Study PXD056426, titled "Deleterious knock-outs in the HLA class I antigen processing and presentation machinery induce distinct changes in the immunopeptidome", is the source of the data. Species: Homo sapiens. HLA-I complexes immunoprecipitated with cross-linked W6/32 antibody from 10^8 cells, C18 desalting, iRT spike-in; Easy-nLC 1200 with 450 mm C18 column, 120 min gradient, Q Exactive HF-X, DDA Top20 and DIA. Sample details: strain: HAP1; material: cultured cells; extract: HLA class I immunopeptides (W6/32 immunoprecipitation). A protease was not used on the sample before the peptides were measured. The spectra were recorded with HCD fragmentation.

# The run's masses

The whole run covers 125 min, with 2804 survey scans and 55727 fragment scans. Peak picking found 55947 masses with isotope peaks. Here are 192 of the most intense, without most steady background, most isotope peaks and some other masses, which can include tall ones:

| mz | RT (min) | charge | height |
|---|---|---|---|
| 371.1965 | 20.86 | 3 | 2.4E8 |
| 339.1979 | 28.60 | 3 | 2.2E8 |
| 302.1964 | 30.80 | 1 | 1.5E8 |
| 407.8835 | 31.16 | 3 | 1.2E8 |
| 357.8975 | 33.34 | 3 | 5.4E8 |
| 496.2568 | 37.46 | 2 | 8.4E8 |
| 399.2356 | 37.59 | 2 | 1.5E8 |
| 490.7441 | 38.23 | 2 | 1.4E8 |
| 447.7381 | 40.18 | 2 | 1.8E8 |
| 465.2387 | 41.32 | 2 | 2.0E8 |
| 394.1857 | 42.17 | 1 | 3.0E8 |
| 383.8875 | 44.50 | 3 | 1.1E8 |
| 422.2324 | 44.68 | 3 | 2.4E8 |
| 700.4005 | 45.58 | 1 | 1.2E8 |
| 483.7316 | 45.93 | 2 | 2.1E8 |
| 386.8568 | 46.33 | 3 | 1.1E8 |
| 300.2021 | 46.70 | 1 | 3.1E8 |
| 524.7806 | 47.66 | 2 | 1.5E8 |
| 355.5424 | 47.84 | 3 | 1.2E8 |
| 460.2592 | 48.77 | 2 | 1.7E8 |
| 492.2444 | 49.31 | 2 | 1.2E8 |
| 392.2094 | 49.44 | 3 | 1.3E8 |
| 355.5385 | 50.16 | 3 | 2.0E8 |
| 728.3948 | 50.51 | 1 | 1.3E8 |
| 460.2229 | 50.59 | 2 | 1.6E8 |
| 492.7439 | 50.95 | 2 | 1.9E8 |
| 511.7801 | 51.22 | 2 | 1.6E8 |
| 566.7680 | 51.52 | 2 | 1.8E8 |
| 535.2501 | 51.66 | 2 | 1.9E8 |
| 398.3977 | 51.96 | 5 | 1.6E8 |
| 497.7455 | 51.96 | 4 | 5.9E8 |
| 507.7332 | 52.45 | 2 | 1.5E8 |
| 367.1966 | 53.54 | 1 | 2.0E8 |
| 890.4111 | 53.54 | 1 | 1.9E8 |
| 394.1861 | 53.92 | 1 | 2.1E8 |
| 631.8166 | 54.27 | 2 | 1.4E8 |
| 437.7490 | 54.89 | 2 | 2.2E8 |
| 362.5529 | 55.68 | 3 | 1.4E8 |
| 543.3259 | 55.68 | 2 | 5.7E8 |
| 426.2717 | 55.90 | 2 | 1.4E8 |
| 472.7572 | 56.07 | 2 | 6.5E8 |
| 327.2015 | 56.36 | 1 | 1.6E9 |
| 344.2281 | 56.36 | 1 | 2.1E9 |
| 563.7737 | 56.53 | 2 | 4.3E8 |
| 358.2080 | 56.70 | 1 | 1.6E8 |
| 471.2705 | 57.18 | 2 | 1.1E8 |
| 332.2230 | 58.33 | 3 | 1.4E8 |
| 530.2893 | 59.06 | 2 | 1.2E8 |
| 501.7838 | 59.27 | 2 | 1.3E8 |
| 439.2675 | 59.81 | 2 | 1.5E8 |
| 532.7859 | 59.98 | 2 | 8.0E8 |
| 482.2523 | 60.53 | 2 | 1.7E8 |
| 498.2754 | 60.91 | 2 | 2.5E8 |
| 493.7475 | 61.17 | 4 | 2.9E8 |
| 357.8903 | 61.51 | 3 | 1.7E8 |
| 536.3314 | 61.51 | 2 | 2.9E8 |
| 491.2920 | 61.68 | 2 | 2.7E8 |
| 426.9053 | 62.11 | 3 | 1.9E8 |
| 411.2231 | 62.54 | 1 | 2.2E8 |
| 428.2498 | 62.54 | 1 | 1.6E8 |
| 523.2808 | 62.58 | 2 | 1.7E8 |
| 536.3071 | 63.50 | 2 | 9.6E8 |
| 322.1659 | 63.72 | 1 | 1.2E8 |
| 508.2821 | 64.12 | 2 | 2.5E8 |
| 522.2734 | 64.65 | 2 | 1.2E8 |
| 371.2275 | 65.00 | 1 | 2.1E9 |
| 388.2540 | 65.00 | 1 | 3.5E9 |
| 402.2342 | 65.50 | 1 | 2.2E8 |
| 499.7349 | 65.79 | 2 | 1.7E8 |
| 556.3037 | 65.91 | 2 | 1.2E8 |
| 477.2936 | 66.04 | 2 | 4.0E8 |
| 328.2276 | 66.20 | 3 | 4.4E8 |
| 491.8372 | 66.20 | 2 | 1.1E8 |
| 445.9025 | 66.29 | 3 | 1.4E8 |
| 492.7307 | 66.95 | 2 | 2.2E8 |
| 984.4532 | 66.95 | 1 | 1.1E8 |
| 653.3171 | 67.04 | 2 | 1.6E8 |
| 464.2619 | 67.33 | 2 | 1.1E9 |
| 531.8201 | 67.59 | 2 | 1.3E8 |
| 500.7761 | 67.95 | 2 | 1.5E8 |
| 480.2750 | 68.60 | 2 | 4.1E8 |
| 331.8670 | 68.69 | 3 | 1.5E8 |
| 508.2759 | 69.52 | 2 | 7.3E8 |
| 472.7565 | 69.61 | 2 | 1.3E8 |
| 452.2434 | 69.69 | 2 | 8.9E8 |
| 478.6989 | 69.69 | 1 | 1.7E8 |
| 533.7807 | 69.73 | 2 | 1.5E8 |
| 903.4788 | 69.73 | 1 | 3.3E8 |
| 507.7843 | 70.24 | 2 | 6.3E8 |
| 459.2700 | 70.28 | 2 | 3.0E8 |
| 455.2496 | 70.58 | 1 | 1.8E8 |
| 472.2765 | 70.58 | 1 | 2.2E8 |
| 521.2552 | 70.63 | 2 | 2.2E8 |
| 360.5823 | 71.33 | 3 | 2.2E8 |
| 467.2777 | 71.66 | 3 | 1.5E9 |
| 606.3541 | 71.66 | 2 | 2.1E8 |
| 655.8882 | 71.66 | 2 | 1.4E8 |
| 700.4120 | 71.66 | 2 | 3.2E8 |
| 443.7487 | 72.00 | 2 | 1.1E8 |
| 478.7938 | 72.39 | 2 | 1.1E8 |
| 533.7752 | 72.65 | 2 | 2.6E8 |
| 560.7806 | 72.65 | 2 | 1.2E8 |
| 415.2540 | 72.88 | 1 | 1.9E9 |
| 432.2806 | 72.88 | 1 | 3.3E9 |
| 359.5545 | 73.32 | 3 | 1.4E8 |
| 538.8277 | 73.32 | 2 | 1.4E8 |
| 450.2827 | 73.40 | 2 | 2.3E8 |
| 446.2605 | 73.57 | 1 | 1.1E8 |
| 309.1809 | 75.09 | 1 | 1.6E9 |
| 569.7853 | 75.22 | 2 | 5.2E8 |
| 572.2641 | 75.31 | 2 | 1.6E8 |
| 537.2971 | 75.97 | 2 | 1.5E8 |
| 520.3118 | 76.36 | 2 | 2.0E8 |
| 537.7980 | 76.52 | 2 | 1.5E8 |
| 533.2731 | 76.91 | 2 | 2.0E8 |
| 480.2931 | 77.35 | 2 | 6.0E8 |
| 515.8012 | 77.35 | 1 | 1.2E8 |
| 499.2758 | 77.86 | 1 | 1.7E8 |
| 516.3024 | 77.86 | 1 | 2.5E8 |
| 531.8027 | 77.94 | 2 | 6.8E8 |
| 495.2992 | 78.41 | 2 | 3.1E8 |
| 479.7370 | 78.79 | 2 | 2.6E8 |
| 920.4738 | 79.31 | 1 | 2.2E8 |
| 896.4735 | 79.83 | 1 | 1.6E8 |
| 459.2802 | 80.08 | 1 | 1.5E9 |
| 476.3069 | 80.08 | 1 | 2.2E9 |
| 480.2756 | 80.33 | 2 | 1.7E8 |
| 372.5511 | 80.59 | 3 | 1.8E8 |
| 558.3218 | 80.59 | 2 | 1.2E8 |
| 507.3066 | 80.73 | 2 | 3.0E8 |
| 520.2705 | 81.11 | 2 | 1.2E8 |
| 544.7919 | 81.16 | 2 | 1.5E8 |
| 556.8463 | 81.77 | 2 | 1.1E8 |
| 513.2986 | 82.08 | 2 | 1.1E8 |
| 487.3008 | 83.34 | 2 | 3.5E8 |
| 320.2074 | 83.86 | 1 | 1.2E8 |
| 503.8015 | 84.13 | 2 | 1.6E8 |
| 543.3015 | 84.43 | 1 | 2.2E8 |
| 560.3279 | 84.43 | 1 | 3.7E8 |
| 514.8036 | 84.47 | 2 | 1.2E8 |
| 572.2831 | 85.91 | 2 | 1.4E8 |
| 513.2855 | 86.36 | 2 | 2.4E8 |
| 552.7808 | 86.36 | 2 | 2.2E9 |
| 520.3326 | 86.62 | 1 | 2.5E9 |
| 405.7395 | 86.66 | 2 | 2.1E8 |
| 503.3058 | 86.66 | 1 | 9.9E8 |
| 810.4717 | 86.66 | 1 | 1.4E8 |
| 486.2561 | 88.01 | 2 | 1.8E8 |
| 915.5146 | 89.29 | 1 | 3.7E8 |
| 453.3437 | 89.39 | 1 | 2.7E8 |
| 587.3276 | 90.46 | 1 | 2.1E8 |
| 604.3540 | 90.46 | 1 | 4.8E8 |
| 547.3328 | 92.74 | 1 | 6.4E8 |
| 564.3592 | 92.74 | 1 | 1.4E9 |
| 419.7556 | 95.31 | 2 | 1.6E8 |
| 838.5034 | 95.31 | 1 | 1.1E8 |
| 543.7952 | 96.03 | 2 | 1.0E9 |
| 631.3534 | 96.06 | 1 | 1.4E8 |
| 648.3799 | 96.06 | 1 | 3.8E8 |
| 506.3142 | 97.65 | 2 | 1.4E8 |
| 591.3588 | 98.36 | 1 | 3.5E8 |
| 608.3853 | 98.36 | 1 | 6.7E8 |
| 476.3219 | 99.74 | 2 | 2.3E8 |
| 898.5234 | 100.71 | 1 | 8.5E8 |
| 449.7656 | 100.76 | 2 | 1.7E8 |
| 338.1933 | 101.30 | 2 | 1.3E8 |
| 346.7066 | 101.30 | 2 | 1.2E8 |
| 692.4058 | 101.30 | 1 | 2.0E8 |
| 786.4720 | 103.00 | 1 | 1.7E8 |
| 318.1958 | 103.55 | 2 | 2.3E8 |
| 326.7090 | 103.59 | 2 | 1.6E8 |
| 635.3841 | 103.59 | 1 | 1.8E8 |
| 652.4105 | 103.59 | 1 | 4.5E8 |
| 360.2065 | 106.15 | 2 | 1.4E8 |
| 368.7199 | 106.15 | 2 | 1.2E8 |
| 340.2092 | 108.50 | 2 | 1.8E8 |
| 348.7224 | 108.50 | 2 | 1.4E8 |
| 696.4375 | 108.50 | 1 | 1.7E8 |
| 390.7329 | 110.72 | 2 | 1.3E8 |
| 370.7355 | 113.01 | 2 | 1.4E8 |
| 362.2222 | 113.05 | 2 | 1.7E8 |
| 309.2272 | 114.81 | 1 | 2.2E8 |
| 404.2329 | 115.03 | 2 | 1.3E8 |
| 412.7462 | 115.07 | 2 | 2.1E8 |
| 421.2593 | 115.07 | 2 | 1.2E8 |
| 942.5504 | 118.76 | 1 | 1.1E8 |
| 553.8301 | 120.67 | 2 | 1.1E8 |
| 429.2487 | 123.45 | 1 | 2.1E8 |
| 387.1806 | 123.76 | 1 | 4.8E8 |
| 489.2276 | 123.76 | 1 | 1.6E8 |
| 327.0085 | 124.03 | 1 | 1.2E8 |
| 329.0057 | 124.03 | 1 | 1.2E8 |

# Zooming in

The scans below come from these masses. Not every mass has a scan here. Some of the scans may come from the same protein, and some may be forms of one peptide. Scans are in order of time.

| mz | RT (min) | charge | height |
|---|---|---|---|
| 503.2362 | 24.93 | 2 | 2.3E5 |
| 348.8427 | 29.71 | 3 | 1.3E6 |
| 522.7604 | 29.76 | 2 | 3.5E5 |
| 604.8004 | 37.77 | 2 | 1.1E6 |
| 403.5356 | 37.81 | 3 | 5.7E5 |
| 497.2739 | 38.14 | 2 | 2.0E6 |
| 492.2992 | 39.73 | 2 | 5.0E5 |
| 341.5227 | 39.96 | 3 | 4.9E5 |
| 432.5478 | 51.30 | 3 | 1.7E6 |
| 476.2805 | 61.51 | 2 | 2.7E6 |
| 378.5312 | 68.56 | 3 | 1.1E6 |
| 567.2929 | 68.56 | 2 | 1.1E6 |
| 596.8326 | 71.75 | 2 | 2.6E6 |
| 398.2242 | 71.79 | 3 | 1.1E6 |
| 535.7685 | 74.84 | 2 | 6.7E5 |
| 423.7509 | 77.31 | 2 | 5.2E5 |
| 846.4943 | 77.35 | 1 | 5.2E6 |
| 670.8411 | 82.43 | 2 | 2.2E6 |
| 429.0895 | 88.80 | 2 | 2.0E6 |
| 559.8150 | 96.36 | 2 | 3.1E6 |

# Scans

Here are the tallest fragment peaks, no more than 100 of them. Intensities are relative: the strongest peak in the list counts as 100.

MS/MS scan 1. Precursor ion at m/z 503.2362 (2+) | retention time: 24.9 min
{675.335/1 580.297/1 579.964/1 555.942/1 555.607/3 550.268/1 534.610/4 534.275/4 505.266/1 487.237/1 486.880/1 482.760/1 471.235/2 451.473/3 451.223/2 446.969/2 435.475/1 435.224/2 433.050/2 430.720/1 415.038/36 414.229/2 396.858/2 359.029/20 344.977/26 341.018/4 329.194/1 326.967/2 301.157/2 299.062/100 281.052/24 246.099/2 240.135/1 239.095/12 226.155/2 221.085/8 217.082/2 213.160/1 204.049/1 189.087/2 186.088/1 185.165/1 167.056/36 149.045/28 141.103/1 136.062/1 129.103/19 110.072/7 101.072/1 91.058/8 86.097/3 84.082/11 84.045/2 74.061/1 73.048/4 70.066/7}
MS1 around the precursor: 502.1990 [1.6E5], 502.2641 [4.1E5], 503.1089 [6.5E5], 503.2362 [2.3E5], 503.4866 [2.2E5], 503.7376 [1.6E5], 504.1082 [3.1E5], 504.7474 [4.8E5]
Peak assignments: none
Candidate: no confident match

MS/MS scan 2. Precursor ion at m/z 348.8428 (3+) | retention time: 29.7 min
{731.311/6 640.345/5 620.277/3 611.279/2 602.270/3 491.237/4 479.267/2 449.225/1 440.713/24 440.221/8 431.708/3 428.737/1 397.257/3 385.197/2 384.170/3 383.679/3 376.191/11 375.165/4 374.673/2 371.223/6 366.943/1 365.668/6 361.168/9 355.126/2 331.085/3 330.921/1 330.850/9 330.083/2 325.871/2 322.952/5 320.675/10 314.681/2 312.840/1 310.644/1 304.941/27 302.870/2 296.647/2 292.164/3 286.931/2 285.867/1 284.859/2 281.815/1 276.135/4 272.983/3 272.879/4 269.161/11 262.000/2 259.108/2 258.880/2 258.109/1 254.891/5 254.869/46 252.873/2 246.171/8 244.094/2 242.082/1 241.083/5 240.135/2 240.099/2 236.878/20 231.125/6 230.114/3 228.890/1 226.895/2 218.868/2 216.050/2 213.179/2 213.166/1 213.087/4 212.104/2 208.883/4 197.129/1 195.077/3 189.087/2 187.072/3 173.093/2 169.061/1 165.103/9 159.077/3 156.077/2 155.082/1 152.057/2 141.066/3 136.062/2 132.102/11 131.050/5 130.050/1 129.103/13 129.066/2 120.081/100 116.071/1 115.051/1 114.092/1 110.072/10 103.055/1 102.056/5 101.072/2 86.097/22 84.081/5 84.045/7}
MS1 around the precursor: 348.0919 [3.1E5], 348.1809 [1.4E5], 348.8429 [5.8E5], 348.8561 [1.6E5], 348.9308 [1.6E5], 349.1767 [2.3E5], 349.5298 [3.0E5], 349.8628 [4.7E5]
Peak assignments: Imm-E-H2O at 84.05; Imm-K-NH3 at 84.08; Imm-L/I at 86.10; Imm-Q at 101.07; Imm-E at 102.06; Imm-H at 110.07; y1-H2O+ at 114.09; int GG at 115.05; Imm-F at 120.08; y1+ at 132.10; int EG-CO at 159.08; int EG-H2O at 169.06; int EG at 187.07; int QE-CO at 230.11; int QE-H2O at 240.10; int EGG at 244.09; int QE at 258.11; b2-NH3+ at 259.11; y2+ at 269.16; b2+ at 276.14; y5++ at 292.16; y6++ at 320.68; y7-H2O++ at 376.19; y7++ at 385.20; y3+ at 397.26; y8-H2O++ at 440.22; y8-NH3++ at 440.71; y8++ at 449.23; y6+ at 640.35
Candidate: FQEGGEKHL (confidence 0.99)
From: THO complex subunit 2 (THOC2, Q8NI27)

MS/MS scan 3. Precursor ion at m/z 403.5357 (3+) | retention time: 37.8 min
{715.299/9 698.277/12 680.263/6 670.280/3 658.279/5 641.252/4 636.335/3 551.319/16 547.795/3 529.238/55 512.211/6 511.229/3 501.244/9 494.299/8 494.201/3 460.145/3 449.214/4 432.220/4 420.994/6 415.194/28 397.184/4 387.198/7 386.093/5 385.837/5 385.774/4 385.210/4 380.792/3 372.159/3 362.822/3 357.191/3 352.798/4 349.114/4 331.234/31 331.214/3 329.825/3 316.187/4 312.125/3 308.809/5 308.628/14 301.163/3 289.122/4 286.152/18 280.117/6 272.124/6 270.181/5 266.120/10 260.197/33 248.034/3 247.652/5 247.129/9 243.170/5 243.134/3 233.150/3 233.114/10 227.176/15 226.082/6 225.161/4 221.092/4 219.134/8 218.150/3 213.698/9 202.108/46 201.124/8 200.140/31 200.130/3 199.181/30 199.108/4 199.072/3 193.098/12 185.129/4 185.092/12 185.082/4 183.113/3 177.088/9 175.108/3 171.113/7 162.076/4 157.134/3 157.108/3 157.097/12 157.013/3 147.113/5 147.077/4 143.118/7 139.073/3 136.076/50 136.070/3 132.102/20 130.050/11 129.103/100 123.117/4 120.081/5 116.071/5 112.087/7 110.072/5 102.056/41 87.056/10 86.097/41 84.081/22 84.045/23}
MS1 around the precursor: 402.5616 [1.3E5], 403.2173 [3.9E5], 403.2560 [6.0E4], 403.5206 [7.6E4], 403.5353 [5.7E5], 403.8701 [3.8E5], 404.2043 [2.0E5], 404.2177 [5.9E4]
Peak assignments: Imm-E-H2O at 84.05; Imm-K-NH3 at 84.08; Imm-L/I at 86.10; Imm-N at 87.06; Imm-E at 102.06; Imm-R-NH3 at 112.09; y1+ at 132.10; Imm-Y at 136.08; y2-NH3+ at 243.17; y4++ at 247.65; y2+ at 260.20; b2+ at 286.15; y3+ at 331.23; a3+ at 387.20; b3-H2O+ at 397.18; b3+ at 415.19; y4+ at 494.30; a4+ at 501.24; b4-H2O+ at 511.23; b4-NH3+ at 512.21; b4+ at 529.24; y5+ at 551.32; b5-NH3+ at 641.25; b5+ at 658.28; b6-NH3+ at 698.28; b6+ at 715.30
Candidate: REENEGYAKL (confidence 0.99)
From: THO complex subunit 2 (THOC2, Q8NI27)

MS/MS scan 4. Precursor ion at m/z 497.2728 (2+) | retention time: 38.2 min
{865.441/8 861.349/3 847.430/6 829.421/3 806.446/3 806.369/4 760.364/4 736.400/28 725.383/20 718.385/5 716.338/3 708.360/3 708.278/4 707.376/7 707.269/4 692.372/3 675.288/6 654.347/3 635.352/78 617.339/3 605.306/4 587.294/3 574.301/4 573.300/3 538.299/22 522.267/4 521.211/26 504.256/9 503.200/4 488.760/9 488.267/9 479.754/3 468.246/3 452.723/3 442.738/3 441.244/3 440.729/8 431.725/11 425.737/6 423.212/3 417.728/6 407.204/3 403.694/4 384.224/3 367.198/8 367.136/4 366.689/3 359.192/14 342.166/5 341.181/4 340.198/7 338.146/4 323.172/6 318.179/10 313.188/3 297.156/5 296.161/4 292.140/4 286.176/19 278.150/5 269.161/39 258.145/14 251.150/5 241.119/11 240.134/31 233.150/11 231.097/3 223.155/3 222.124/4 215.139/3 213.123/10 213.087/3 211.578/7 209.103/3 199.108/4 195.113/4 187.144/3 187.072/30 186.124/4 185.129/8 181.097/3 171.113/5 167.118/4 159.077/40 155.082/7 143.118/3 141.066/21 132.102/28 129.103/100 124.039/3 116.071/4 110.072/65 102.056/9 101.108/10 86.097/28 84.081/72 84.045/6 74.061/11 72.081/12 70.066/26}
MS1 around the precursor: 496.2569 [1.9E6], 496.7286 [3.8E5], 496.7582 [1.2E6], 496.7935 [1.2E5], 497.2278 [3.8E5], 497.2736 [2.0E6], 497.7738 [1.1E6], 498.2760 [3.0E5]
Peak assignments: Imm-P at 70.07; Imm-T at 74.06; Imm-E-H2O at 84.05; Imm-K-NH3 at 84.08; Imm-L/I at 86.10; a1+ at 101.11; Imm-E at 102.06; Imm-H at 110.07; y1+ at 132.10; int PP-CO at 167.12; int TP-CO at 171.11; int TP-H2O at 181.10; int PP at 195.11; int TP at 199.11; int AH at 209.10; int ET-H2O at 213.09; int ET at 231.10; b2-H2O+ at 240.13; b2-NH3+ at 241.12; y2-H2O+ at 251.15; b2+ at 258.15; y2+ at 269.16; int TPP-H2O at 278.15; int TPP at 296.16; y6++ at 318.18; y3+ at 340.20; b3-H2O+ at 341.18; b3-NH3+ at 342.17; b3+ at 359.19; int PPTA at 367.20; int PTAH at 407.20; b8-NH3++ at 423.21; b8++ at 431.73; y4+ at 441.24; precursor-H2O++ at 488.27; precursor-NH3++ at 488.76; int PPTAH at 504.26; y5+ at 538.30; y6-H2O+ at 617.34; y6+ at 635.35; b6+ at 654.35; b7-H2O+ at 707.38; b7-NH3+ at 708.36; y7-H2O+ at 718.39; b7+ at 725.38; y7+ at 736.40; y8-H2O+ at 847.43; y8+ at 865.44
Candidate: KETPPTAHL (confidence 0.99)
From: Ankyrin repeat and KH domain-containing protein 1 (ANKHD1, Q8IWZ3)

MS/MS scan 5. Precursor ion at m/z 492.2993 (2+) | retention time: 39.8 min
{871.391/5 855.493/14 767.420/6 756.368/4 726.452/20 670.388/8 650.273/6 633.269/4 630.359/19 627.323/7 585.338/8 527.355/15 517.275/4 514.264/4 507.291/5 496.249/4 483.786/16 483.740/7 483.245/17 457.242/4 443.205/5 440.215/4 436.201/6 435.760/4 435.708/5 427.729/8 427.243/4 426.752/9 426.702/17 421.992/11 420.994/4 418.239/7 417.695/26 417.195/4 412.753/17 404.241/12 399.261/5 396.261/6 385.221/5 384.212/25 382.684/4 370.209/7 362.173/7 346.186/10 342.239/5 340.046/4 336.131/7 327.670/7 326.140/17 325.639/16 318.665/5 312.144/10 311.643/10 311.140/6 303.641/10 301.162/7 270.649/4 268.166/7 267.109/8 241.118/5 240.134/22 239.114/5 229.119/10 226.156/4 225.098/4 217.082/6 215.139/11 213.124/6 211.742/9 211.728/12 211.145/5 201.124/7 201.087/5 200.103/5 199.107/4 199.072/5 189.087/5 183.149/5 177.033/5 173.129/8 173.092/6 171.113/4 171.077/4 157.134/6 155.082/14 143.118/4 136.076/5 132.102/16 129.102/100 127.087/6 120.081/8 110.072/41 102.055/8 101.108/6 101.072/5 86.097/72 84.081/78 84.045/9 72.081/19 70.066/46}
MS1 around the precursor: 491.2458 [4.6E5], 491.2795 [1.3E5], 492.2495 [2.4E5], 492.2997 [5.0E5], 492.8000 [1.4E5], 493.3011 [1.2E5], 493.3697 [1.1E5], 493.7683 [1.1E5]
Peak assignments: Imm-P at 70.07; Imm-E-H2O at 84.05; Imm-K-NH3 at 84.08; Imm-L/I at 86.10; Imm-Q at 101.07; a1+ at 101.11; Imm-E at 102.06; y1+ at 132.10; b2-H2O+ at 240.13; b2-NH3+ at 241.12; int GPL at 268.17; y3+ at 342.24; b7++ at 370.21; int AQKG at 385.22; int KGPL at 396.26; y4+ at 399.26; b8-NH3++ at 418.24; b8++ at 426.75; b4-NH3+ at 440.22; b4+ at 457.24; precursor-NH3++ at 483.79; y5+ at 527.36; b5+ at 585.34; y7+ at 726.45; y8+ at 855.49
Candidate: KEAQKGPLL (confidence 0.99)
From: Integrin-linked kinase-associated serine/threonine phosphatase 2C (ILKAP, Q9H0C8)

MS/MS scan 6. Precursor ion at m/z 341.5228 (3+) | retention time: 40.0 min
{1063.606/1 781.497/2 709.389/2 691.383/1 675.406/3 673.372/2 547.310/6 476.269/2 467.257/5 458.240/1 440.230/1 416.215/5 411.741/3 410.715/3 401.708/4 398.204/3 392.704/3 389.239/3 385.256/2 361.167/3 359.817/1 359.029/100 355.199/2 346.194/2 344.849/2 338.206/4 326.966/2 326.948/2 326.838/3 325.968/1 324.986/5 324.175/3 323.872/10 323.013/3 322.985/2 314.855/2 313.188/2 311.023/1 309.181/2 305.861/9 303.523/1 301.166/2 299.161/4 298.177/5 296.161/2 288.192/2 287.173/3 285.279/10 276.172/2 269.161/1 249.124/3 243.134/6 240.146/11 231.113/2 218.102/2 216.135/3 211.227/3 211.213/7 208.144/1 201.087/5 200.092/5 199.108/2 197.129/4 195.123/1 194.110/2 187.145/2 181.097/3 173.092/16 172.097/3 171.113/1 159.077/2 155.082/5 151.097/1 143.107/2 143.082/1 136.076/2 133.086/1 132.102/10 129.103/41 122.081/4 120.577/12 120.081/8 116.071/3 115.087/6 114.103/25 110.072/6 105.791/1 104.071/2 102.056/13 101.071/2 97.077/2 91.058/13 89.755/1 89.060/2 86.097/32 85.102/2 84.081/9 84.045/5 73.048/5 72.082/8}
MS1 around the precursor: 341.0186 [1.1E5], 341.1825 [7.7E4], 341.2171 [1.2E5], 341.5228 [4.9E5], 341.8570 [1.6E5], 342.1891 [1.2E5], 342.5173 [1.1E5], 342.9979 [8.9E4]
Peak assignments: Imm-E-H2O at 84.05; Imm-K-NH3 at 84.08; Imm-L/I at 86.10; Imm-E at 102.06; Imm-F at 120.08; y1+ at 132.10; a2+ at 173.09; y3++ at 195.12; b2+ at 201.09; y2-H2O+ at 243.13; y6++ at 338.21; y3+ at 389.24; y7++ at 411.74; b4-H2O+ at 458.24; y8-H2O++ at 467.26; y4+ at 476.27; y5+ at 547.31; y6+ at 675.41
Candidate: AEFKASKEI (confidence 0.99)
From: Abnormal spindle-like microcephaly-associated protein (ASPM, Q8IZT6)

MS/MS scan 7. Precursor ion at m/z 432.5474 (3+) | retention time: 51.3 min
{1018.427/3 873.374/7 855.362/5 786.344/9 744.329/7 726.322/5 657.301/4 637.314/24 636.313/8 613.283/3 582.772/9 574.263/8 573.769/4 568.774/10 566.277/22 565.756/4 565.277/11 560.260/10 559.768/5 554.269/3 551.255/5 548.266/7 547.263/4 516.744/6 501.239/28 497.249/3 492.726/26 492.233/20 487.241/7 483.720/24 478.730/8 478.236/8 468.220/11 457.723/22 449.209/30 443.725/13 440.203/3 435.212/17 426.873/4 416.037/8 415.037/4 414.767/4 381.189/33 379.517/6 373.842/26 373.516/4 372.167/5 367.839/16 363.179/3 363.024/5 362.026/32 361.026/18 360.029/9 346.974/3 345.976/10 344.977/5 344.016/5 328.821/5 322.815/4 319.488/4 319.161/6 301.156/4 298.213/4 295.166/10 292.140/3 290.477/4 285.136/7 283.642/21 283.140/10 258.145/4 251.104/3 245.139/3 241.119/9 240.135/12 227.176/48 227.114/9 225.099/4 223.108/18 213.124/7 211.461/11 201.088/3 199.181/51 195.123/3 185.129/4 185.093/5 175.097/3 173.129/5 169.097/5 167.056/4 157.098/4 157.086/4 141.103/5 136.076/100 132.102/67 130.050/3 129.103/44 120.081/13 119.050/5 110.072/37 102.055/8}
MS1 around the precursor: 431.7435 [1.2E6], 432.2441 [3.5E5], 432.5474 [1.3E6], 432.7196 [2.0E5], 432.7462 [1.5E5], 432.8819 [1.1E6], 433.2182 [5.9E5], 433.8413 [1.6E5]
Peak assignments: Imm-E at 102.06; Imm-H at 110.07; Imm-F at 120.08; y1+ at 132.10; Imm-Y at 136.08; b2-H2O+ at 240.14; b2-NH3+ at 241.12; b2+ at 258.15; y2+ at 295.17; int FHS at 372.17; precursor-NH3+++ at 426.87; b7-NH3++ at 449.21; b7++ at 457.72; b8-H2O++ at 492.23; b8-NH3++ at 492.73; b8++ at 501.24; b9-H2O++ at 573.77; b9-NH3++ at 574.26; b9++ at 582.77; b5-NH3+ at 613.28
Candidate: KEKEDFHSYL (confidence 0.90)
From: Abnormal spindle-like microcephaly-associated protein (ASPM, Q8IZT6)

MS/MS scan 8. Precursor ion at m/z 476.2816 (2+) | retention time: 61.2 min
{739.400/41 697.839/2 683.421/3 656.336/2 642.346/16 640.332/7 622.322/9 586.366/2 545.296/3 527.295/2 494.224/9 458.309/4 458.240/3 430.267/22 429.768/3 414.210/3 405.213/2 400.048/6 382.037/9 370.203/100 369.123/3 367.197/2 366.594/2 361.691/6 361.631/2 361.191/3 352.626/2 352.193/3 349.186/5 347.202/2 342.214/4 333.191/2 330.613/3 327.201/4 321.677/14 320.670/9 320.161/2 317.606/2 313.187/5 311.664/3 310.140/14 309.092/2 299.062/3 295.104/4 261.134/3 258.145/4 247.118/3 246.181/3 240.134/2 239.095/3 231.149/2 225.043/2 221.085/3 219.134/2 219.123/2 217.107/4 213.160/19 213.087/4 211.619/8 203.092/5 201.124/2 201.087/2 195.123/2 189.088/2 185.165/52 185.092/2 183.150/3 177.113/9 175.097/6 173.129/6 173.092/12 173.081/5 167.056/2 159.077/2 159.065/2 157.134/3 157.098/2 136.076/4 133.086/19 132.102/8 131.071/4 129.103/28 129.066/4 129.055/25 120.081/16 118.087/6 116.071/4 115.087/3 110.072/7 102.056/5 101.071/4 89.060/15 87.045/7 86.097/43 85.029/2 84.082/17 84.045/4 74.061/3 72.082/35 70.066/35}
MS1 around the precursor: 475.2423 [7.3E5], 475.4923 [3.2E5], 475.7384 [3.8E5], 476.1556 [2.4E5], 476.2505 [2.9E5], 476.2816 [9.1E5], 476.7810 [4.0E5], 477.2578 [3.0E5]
Peak assignments: Imm-P at 70.07; Imm-V at 72.08; Imm-K-NH3 at 84.08; Imm-L/I at 86.10; y1+ at 118.09; int PS-CO at 157.10; int PS at 185.09; a2+ at 185.17; int PD at 213.09; b2+ at 213.16; y2+ at 246.18; int PPD at 310.14; int PSK at 313.19; y6++ at 321.68; y7-NH3++ at 361.69; y7++ at 370.20; y4+ at 430.27; int PPDPS at 494.22; y5+ at 545.30; int PPDPSK at 622.32; y6+ at 642.35; y7+ at 739.40
Candidate: VLPPDPSKV (confidence 0.99)
From: Filamin-C (FLNC, Q14315)

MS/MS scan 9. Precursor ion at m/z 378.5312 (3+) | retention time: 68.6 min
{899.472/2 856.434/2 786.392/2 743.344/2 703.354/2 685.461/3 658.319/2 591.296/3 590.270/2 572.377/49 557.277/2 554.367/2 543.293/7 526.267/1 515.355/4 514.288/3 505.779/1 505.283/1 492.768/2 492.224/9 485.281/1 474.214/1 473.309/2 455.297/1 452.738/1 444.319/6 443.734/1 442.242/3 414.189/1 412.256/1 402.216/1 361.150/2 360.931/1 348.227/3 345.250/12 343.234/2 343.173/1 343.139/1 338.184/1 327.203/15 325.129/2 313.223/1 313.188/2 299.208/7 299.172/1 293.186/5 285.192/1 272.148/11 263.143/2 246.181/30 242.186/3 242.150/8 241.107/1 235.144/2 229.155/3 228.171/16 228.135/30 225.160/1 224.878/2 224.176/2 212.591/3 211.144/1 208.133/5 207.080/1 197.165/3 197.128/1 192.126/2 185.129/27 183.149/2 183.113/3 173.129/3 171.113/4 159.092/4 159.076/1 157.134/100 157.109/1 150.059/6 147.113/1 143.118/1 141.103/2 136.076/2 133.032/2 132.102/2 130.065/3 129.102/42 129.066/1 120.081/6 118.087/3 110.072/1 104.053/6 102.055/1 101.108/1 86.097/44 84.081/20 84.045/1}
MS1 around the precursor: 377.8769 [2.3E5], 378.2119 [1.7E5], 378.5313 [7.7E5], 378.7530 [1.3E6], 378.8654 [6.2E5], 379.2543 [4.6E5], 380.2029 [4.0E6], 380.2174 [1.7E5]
Peak assignments: Imm-E-H2O at 84.05; Imm-K-NH3 at 84.08; Imm-L/I at 86.10; a1+ at 101.11; Imm-E at 102.06; Imm-M at 104.05; y1+ at 150.06; Imm-W at 159.09; y2+ at 207.08; b2-H2O+ at 224.18; b2-NH3+ at 225.16; b2+ at 242.19; b4-H2O++ at 263.14; b4++ at 272.15; y4-H2O+ at 474.21; y4+ at 492.22; b8++ at 492.77; b4-NH3+ at 526.27; b4+ at 543.29; y5+ at 591.30
Candidate: KLWDVREGM (confidence 0.98)
From: Guanine nucleotide-binding protein G(I)/G(S)/G(T) subunit beta-1 (GNB1, P62873)

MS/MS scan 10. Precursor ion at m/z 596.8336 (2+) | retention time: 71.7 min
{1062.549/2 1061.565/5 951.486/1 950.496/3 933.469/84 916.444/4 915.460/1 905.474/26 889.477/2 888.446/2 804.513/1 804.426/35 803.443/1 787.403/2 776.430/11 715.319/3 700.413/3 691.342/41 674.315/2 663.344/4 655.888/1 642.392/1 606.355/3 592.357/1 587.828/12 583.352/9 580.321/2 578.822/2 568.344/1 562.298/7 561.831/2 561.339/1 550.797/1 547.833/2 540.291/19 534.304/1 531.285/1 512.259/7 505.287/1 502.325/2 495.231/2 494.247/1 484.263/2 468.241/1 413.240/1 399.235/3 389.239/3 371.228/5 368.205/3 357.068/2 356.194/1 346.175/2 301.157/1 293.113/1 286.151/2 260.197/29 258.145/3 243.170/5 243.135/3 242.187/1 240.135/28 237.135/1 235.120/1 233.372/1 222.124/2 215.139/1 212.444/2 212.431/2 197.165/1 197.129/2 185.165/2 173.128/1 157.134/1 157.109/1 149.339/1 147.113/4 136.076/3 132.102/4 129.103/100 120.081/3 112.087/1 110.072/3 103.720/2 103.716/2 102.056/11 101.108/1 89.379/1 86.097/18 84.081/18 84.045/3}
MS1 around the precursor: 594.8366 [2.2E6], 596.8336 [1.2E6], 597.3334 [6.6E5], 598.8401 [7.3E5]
Peak assignments: Imm-E-H2O at 84.05; Imm-K-NH3 at 84.08; Imm-L/I at 86.10; Imm-K at 101.11; Imm-E at 102.06; Imm-R-NH3 at 112.09; y1+ at 132.10; Imm-Y at 136.08; int EI-CO at 215.14; int EK-H2O at 240.14; y2-H2O+ at 242.19; int EI at 243.14; y2-NH3+ at 243.17; int EK at 258.15; y2+ at 260.20; b2+ at 286.15; int YE at 293.11; b5++ at 346.18; y3-H2O+ at 371.23; y3+ at 389.24; b3+ at 399.24; y4+ at 502.33; b8++ at 531.29; a4+ at 534.30; b4+ at 562.30; precursor-H2O++ at 587.83; a5+ at 663.34; b5-NH3+ at 674.32; b5+ at 691.34; a6+ at 776.43; b6-NH3+ at 787.40; b6+ at 804.43; a7+ at 905.47; b7-H2O+ at 915.46; b7-NH3+ at 916.44; b7+ at 933.47; b8+ at 1061.57
Candidate: REIYELEKL (confidence 0.99)
From: Mitochondrial assembly of ribosomal large subunit protein 1 (MALSU1, Q96EH3)

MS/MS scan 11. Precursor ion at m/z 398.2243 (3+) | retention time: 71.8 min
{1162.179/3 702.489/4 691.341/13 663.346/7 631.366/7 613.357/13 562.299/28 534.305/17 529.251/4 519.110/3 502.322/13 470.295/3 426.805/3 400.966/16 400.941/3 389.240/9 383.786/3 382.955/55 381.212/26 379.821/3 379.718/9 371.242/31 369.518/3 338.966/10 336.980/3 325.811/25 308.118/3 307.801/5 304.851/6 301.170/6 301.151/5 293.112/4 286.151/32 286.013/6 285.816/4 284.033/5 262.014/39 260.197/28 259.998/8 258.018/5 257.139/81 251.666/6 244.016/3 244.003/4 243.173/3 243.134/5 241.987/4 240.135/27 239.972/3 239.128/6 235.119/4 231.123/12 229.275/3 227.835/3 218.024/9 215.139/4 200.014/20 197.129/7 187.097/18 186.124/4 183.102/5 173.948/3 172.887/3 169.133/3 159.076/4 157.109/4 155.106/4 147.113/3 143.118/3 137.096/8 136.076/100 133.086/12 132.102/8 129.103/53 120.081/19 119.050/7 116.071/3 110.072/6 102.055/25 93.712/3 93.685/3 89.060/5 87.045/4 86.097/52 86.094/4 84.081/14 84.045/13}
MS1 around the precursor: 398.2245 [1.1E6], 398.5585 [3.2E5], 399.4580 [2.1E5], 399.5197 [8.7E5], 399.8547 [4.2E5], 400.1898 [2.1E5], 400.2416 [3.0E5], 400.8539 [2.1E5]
Same neutral mass as scan 10, in a different charge state and at about the same time. Shared peaks include that scan's b2+, b4+, b5+, y1+, y2+, y3+ and y4+.
Peak assignments: Imm-E-H2O at 84.05; Imm-K-NH3 at 84.08; Imm-L/I at 86.10; Imm-E at 102.06; y1+ at 132.10; Imm-Y at 136.08; y2-NH3+ at 243.17; y4++ at 251.67; y2+ at 260.20; b2+ at 286.15; a3+ at 371.24; y3+ at 389.24; y4+ at 502.32; a4+ at 534.31; b4+ at 562.30; y5-H2O+ at 613.36; y5+ at 631.37; a5+ at 663.35; b5+ at 691.34
Candidate: REIYELEKL (confidence 0.99)
From: Mitochondrial assembly of ribosomal large subunit protein 1 (MALSU1, Q96EH3)

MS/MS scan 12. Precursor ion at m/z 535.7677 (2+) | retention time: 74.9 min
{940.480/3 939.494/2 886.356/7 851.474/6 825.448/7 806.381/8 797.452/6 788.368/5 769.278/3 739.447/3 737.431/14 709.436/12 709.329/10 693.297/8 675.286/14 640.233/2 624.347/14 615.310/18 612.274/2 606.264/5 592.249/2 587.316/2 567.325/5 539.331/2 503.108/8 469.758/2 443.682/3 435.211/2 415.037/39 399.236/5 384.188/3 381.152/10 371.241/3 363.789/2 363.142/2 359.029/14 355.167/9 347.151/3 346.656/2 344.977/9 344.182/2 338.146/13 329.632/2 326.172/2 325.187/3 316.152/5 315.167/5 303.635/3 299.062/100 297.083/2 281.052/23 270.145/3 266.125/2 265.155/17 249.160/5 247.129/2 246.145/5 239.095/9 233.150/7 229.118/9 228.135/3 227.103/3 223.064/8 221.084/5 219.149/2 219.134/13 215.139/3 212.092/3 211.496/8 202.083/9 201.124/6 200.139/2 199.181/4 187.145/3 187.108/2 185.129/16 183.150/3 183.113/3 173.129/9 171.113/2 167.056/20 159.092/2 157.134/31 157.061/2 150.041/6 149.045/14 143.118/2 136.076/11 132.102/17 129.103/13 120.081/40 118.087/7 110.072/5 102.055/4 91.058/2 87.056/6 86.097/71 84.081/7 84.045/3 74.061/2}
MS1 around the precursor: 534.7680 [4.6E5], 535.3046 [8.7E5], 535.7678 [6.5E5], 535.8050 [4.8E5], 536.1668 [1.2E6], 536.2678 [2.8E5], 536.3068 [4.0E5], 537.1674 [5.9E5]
Peak assignments: Imm-Q-NH3 at 84.05; Imm-L/I at 86.10; Imm-H at 110.07; y1+ at 118.09; Imm-F at 120.08; y2+ at 265.16; b2+ at 266.13; b5++ at 303.64; b6-H2O++ at 338.15; b6++ at 347.15; b3-H2O+ at 363.14; b3+ at 381.15; b5+ at 606.26; b6-H2O+ at 675.29; b6+ at 693.30; b7-H2O+ at 788.37; b7+ at 806.38
Candidate: HQDPQSIFV (confidence 0.98)
From: Ankyrin repeat and KH domain-containing protein 1 (ANKHD1, Q8IWZ3)

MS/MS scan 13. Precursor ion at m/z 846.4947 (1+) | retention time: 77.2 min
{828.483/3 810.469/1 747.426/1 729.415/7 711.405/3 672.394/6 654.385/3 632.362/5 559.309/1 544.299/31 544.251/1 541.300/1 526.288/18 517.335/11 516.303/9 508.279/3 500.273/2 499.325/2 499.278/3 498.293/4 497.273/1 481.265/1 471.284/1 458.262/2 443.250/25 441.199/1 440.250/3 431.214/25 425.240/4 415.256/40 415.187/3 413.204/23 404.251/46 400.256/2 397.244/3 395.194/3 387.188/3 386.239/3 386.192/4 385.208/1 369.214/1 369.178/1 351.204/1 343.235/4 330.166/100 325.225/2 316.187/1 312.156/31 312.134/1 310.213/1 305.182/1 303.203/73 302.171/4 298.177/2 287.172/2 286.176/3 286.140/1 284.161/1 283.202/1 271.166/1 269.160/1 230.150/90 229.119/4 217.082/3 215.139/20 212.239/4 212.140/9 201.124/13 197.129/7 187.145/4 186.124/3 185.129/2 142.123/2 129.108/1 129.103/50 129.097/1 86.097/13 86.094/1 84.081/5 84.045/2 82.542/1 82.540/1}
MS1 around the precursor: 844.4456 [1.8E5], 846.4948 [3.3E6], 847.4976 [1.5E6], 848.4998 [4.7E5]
Peak assignments: Imm-K-NH3 at 84.08; Imm-L/I at 86.10; int KG at 186.12; a2+ at 187.15; int DI-CO at 201.12; int TK-H2O at 212.14; b2+ at 215.14; int TD at 217.08; int DI at 229.12; int TK at 230.15; int TKG-H2O at 269.16; int TKG at 287.17; a3+ at 302.17; y3+ at 303.20; int ITK-H2O at 325.23; b3+ at 330.17; int ITK at 343.24; y4-H2O+ at 386.24; int ITKG at 400.26; y4+ at 404.25; a4+ at 415.26; b4-H2O+ at 425.24; int TDIT at 431.21; b4+ at 443.25; int DITK at 458.26; y5-H2O+ at 499.33; a5+ at 516.30; y5+ at 517.34; b5-H2O+ at 526.29; b5+ at 544.30; y6+ at 632.36; b6-H2O+ at 654.39; b6+ at 672.39; b7-H2O+ at 711.41; b7+ at 729.42; precursor-H2O+ at 828.48
Candidate: LTDITKGV (confidence 0.98)
From: Elongation factor 2 (EEF2, P13639)

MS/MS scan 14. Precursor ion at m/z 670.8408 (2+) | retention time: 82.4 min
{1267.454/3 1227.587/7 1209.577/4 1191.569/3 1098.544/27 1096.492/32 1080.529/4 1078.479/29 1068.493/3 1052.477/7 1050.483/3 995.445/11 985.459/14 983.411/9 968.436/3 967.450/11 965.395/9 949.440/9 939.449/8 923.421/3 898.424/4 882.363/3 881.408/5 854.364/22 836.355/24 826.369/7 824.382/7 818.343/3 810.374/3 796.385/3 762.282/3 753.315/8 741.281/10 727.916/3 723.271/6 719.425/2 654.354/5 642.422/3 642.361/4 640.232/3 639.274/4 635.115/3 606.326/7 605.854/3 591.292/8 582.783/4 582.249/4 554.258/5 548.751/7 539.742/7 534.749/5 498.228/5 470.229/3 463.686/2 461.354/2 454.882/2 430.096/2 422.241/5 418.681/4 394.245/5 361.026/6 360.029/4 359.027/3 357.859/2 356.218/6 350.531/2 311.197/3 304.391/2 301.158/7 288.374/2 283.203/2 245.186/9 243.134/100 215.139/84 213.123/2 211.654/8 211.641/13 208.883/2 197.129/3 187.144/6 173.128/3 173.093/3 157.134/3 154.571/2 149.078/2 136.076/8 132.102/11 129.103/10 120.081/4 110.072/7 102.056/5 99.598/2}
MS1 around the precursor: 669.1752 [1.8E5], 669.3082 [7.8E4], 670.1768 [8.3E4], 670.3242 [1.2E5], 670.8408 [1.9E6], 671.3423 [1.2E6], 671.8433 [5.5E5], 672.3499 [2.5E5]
Peak assignments: Imm-E at 102.06; Imm-H at 110.07; y1+ at 132.10; a2+ at 215.14; b2+ at 243.13; y2+ at 245.19; b3+ at 356.22; b9++ at 498.23; b10-H2O++ at 539.74; b10++ at 548.75; y6+ at 654.35; a7+ at 796.39; b7+ at 824.38; b8+ at 881.41; y8+ at 898.42; y9-H2O+ at 967.45; y9-NH3+ at 968.44; y9+ at 985.46; b9+ at 995.45; a10+ at 1068.49; b10-H2O+ at 1078.48; y10-H2O+ at 1080.53; b10+ at 1096.49; y10+ at 1098.54; b11-H2O+ at 1191.57; b11+ at 1209.58; y11+ at 1227.59
Candidate: IELSDEHGNTIL (confidence 0.99)
From: Abnormal spindle-like microcephaly-associated protein (ASPM, Q8IZT6)

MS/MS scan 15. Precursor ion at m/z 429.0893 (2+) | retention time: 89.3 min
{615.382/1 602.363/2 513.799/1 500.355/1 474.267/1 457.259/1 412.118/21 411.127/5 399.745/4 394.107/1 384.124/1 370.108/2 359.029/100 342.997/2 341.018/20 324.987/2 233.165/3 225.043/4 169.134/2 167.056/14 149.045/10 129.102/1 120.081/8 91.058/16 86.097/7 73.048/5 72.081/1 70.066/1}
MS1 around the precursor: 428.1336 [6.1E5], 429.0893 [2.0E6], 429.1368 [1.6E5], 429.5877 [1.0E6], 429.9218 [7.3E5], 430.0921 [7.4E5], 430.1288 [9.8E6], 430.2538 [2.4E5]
Peak assignments: none
Candidate: unidentified

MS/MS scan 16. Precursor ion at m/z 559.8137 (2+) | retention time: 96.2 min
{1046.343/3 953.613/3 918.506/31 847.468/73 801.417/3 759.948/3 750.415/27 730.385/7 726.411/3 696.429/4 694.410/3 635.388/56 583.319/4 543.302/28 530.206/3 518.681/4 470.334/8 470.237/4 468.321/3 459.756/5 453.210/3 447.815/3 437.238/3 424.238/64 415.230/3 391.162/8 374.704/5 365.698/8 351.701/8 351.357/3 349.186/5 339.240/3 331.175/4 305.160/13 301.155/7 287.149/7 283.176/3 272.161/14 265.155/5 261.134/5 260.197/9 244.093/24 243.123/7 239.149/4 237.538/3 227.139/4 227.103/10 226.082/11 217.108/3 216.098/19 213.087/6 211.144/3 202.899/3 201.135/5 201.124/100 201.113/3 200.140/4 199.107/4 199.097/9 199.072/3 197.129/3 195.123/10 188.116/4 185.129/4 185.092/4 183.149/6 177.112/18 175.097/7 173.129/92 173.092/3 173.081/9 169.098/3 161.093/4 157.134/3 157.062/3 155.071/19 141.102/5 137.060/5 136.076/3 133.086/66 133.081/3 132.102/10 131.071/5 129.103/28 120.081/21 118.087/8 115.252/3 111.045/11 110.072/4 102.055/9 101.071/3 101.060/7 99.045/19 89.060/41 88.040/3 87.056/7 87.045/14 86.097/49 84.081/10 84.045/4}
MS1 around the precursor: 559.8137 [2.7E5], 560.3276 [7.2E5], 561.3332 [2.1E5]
Peak assignments: Imm-L/I at 86.10; Imm-D at 88.04; y1+ at 118.09; Imm-F at 120.08; int AP-CO at 141.10; int LA-CO at 157.13; int AP at 169.10; a2+ at 173.13; int PD-CO at 185.09; int LA at 185.13; b2+ at 201.12; int PD at 213.09; y2+ at 265.16; b3+ at 272.16; y7-H2O++ at 415.23; y7++ at 424.24; y8++ at 459.76; int PDTR at 470.24; int PDTRL at 583.32; y5+ at 635.39; int PDTRLF at 730.39; y6+ at 750.42; y7+ at 847.47; y8+ at 918.51
Candidate: SLAPDTRLFV (confidence 0.99)
From: Guanine nucleotide-binding protein G(I)/G(S)/G(T) subunit beta-1 (GNB1, P62873)

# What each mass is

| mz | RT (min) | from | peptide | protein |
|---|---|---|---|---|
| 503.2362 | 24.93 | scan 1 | no label | - |
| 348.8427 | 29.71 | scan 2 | FQEGGEKHL | THOC2 |
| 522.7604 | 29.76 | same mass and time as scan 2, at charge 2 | FQEGGEKHL | THOC2 |
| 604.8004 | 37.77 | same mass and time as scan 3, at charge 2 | REENEGYAKL | THOC2 |
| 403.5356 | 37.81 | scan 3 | REENEGYAKL | THOC2 |
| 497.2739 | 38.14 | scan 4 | KETPPTAHL | ANKHD1 |
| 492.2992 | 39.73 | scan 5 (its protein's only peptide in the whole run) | KEAQKGPLL | ILKAP (rests on one peptide) |
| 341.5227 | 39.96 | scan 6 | AEFKASKEI | ASPM |
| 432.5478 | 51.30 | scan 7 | KEKEDFHSYL | ASPM |
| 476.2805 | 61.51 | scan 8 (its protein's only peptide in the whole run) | VLPPDPSKV | FLNC (rests on one peptide) |
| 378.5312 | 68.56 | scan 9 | KLWDVREGM | GNB1 |
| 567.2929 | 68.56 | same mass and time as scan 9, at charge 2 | KLWDVREGM | GNB1 |
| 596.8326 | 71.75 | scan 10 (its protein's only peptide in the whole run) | REIYELEKL | MALSU1 (rests on one peptide) |
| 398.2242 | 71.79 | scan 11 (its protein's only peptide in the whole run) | REIYELEKL | MALSU1 (rests on one peptide) |
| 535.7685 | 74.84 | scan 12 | HQDPQSIFV | ANKHD1 |
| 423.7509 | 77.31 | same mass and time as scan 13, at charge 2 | LTDITKGV | EEF2 |
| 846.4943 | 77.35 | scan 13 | LTDITKGV | EEF2 |
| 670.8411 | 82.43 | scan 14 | IELSDEHGNTIL | ASPM |
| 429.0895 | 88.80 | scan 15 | no label | - |
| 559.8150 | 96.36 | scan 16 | SLAPDTRLFV | GNB1 |

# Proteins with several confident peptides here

- Scans 2 and 3: 2 peptides of THO complex subunit 2 (THOC2, Q8NI27). These scans cover residues 166-175 and 755-763 of its 1593 residues.
- Scans 4 and 12: 2 peptides of Ankyrin repeat and KH domain-containing protein 1 (ANKHD1, Q8IWZ3). These scans cover residues 1551-1559 and 2153-2161 of its 2542 residues.
- Scans 6, 7 and 14: 3 peptides of Abnormal spindle-like microcephaly-associated protein (ASPM, Q8IZT6). These scans cover residues 536-545, 917-925 and 1021-1032 of its 3477 residues.
- Scans 9 and 16: 2 peptides of Guanine nucleotide-binding protein G(I)/G(S)/G(T) subunit beta-1 (GNB1, P62873). These scans cover residues 191-200 and 209-217 of its 340 residues.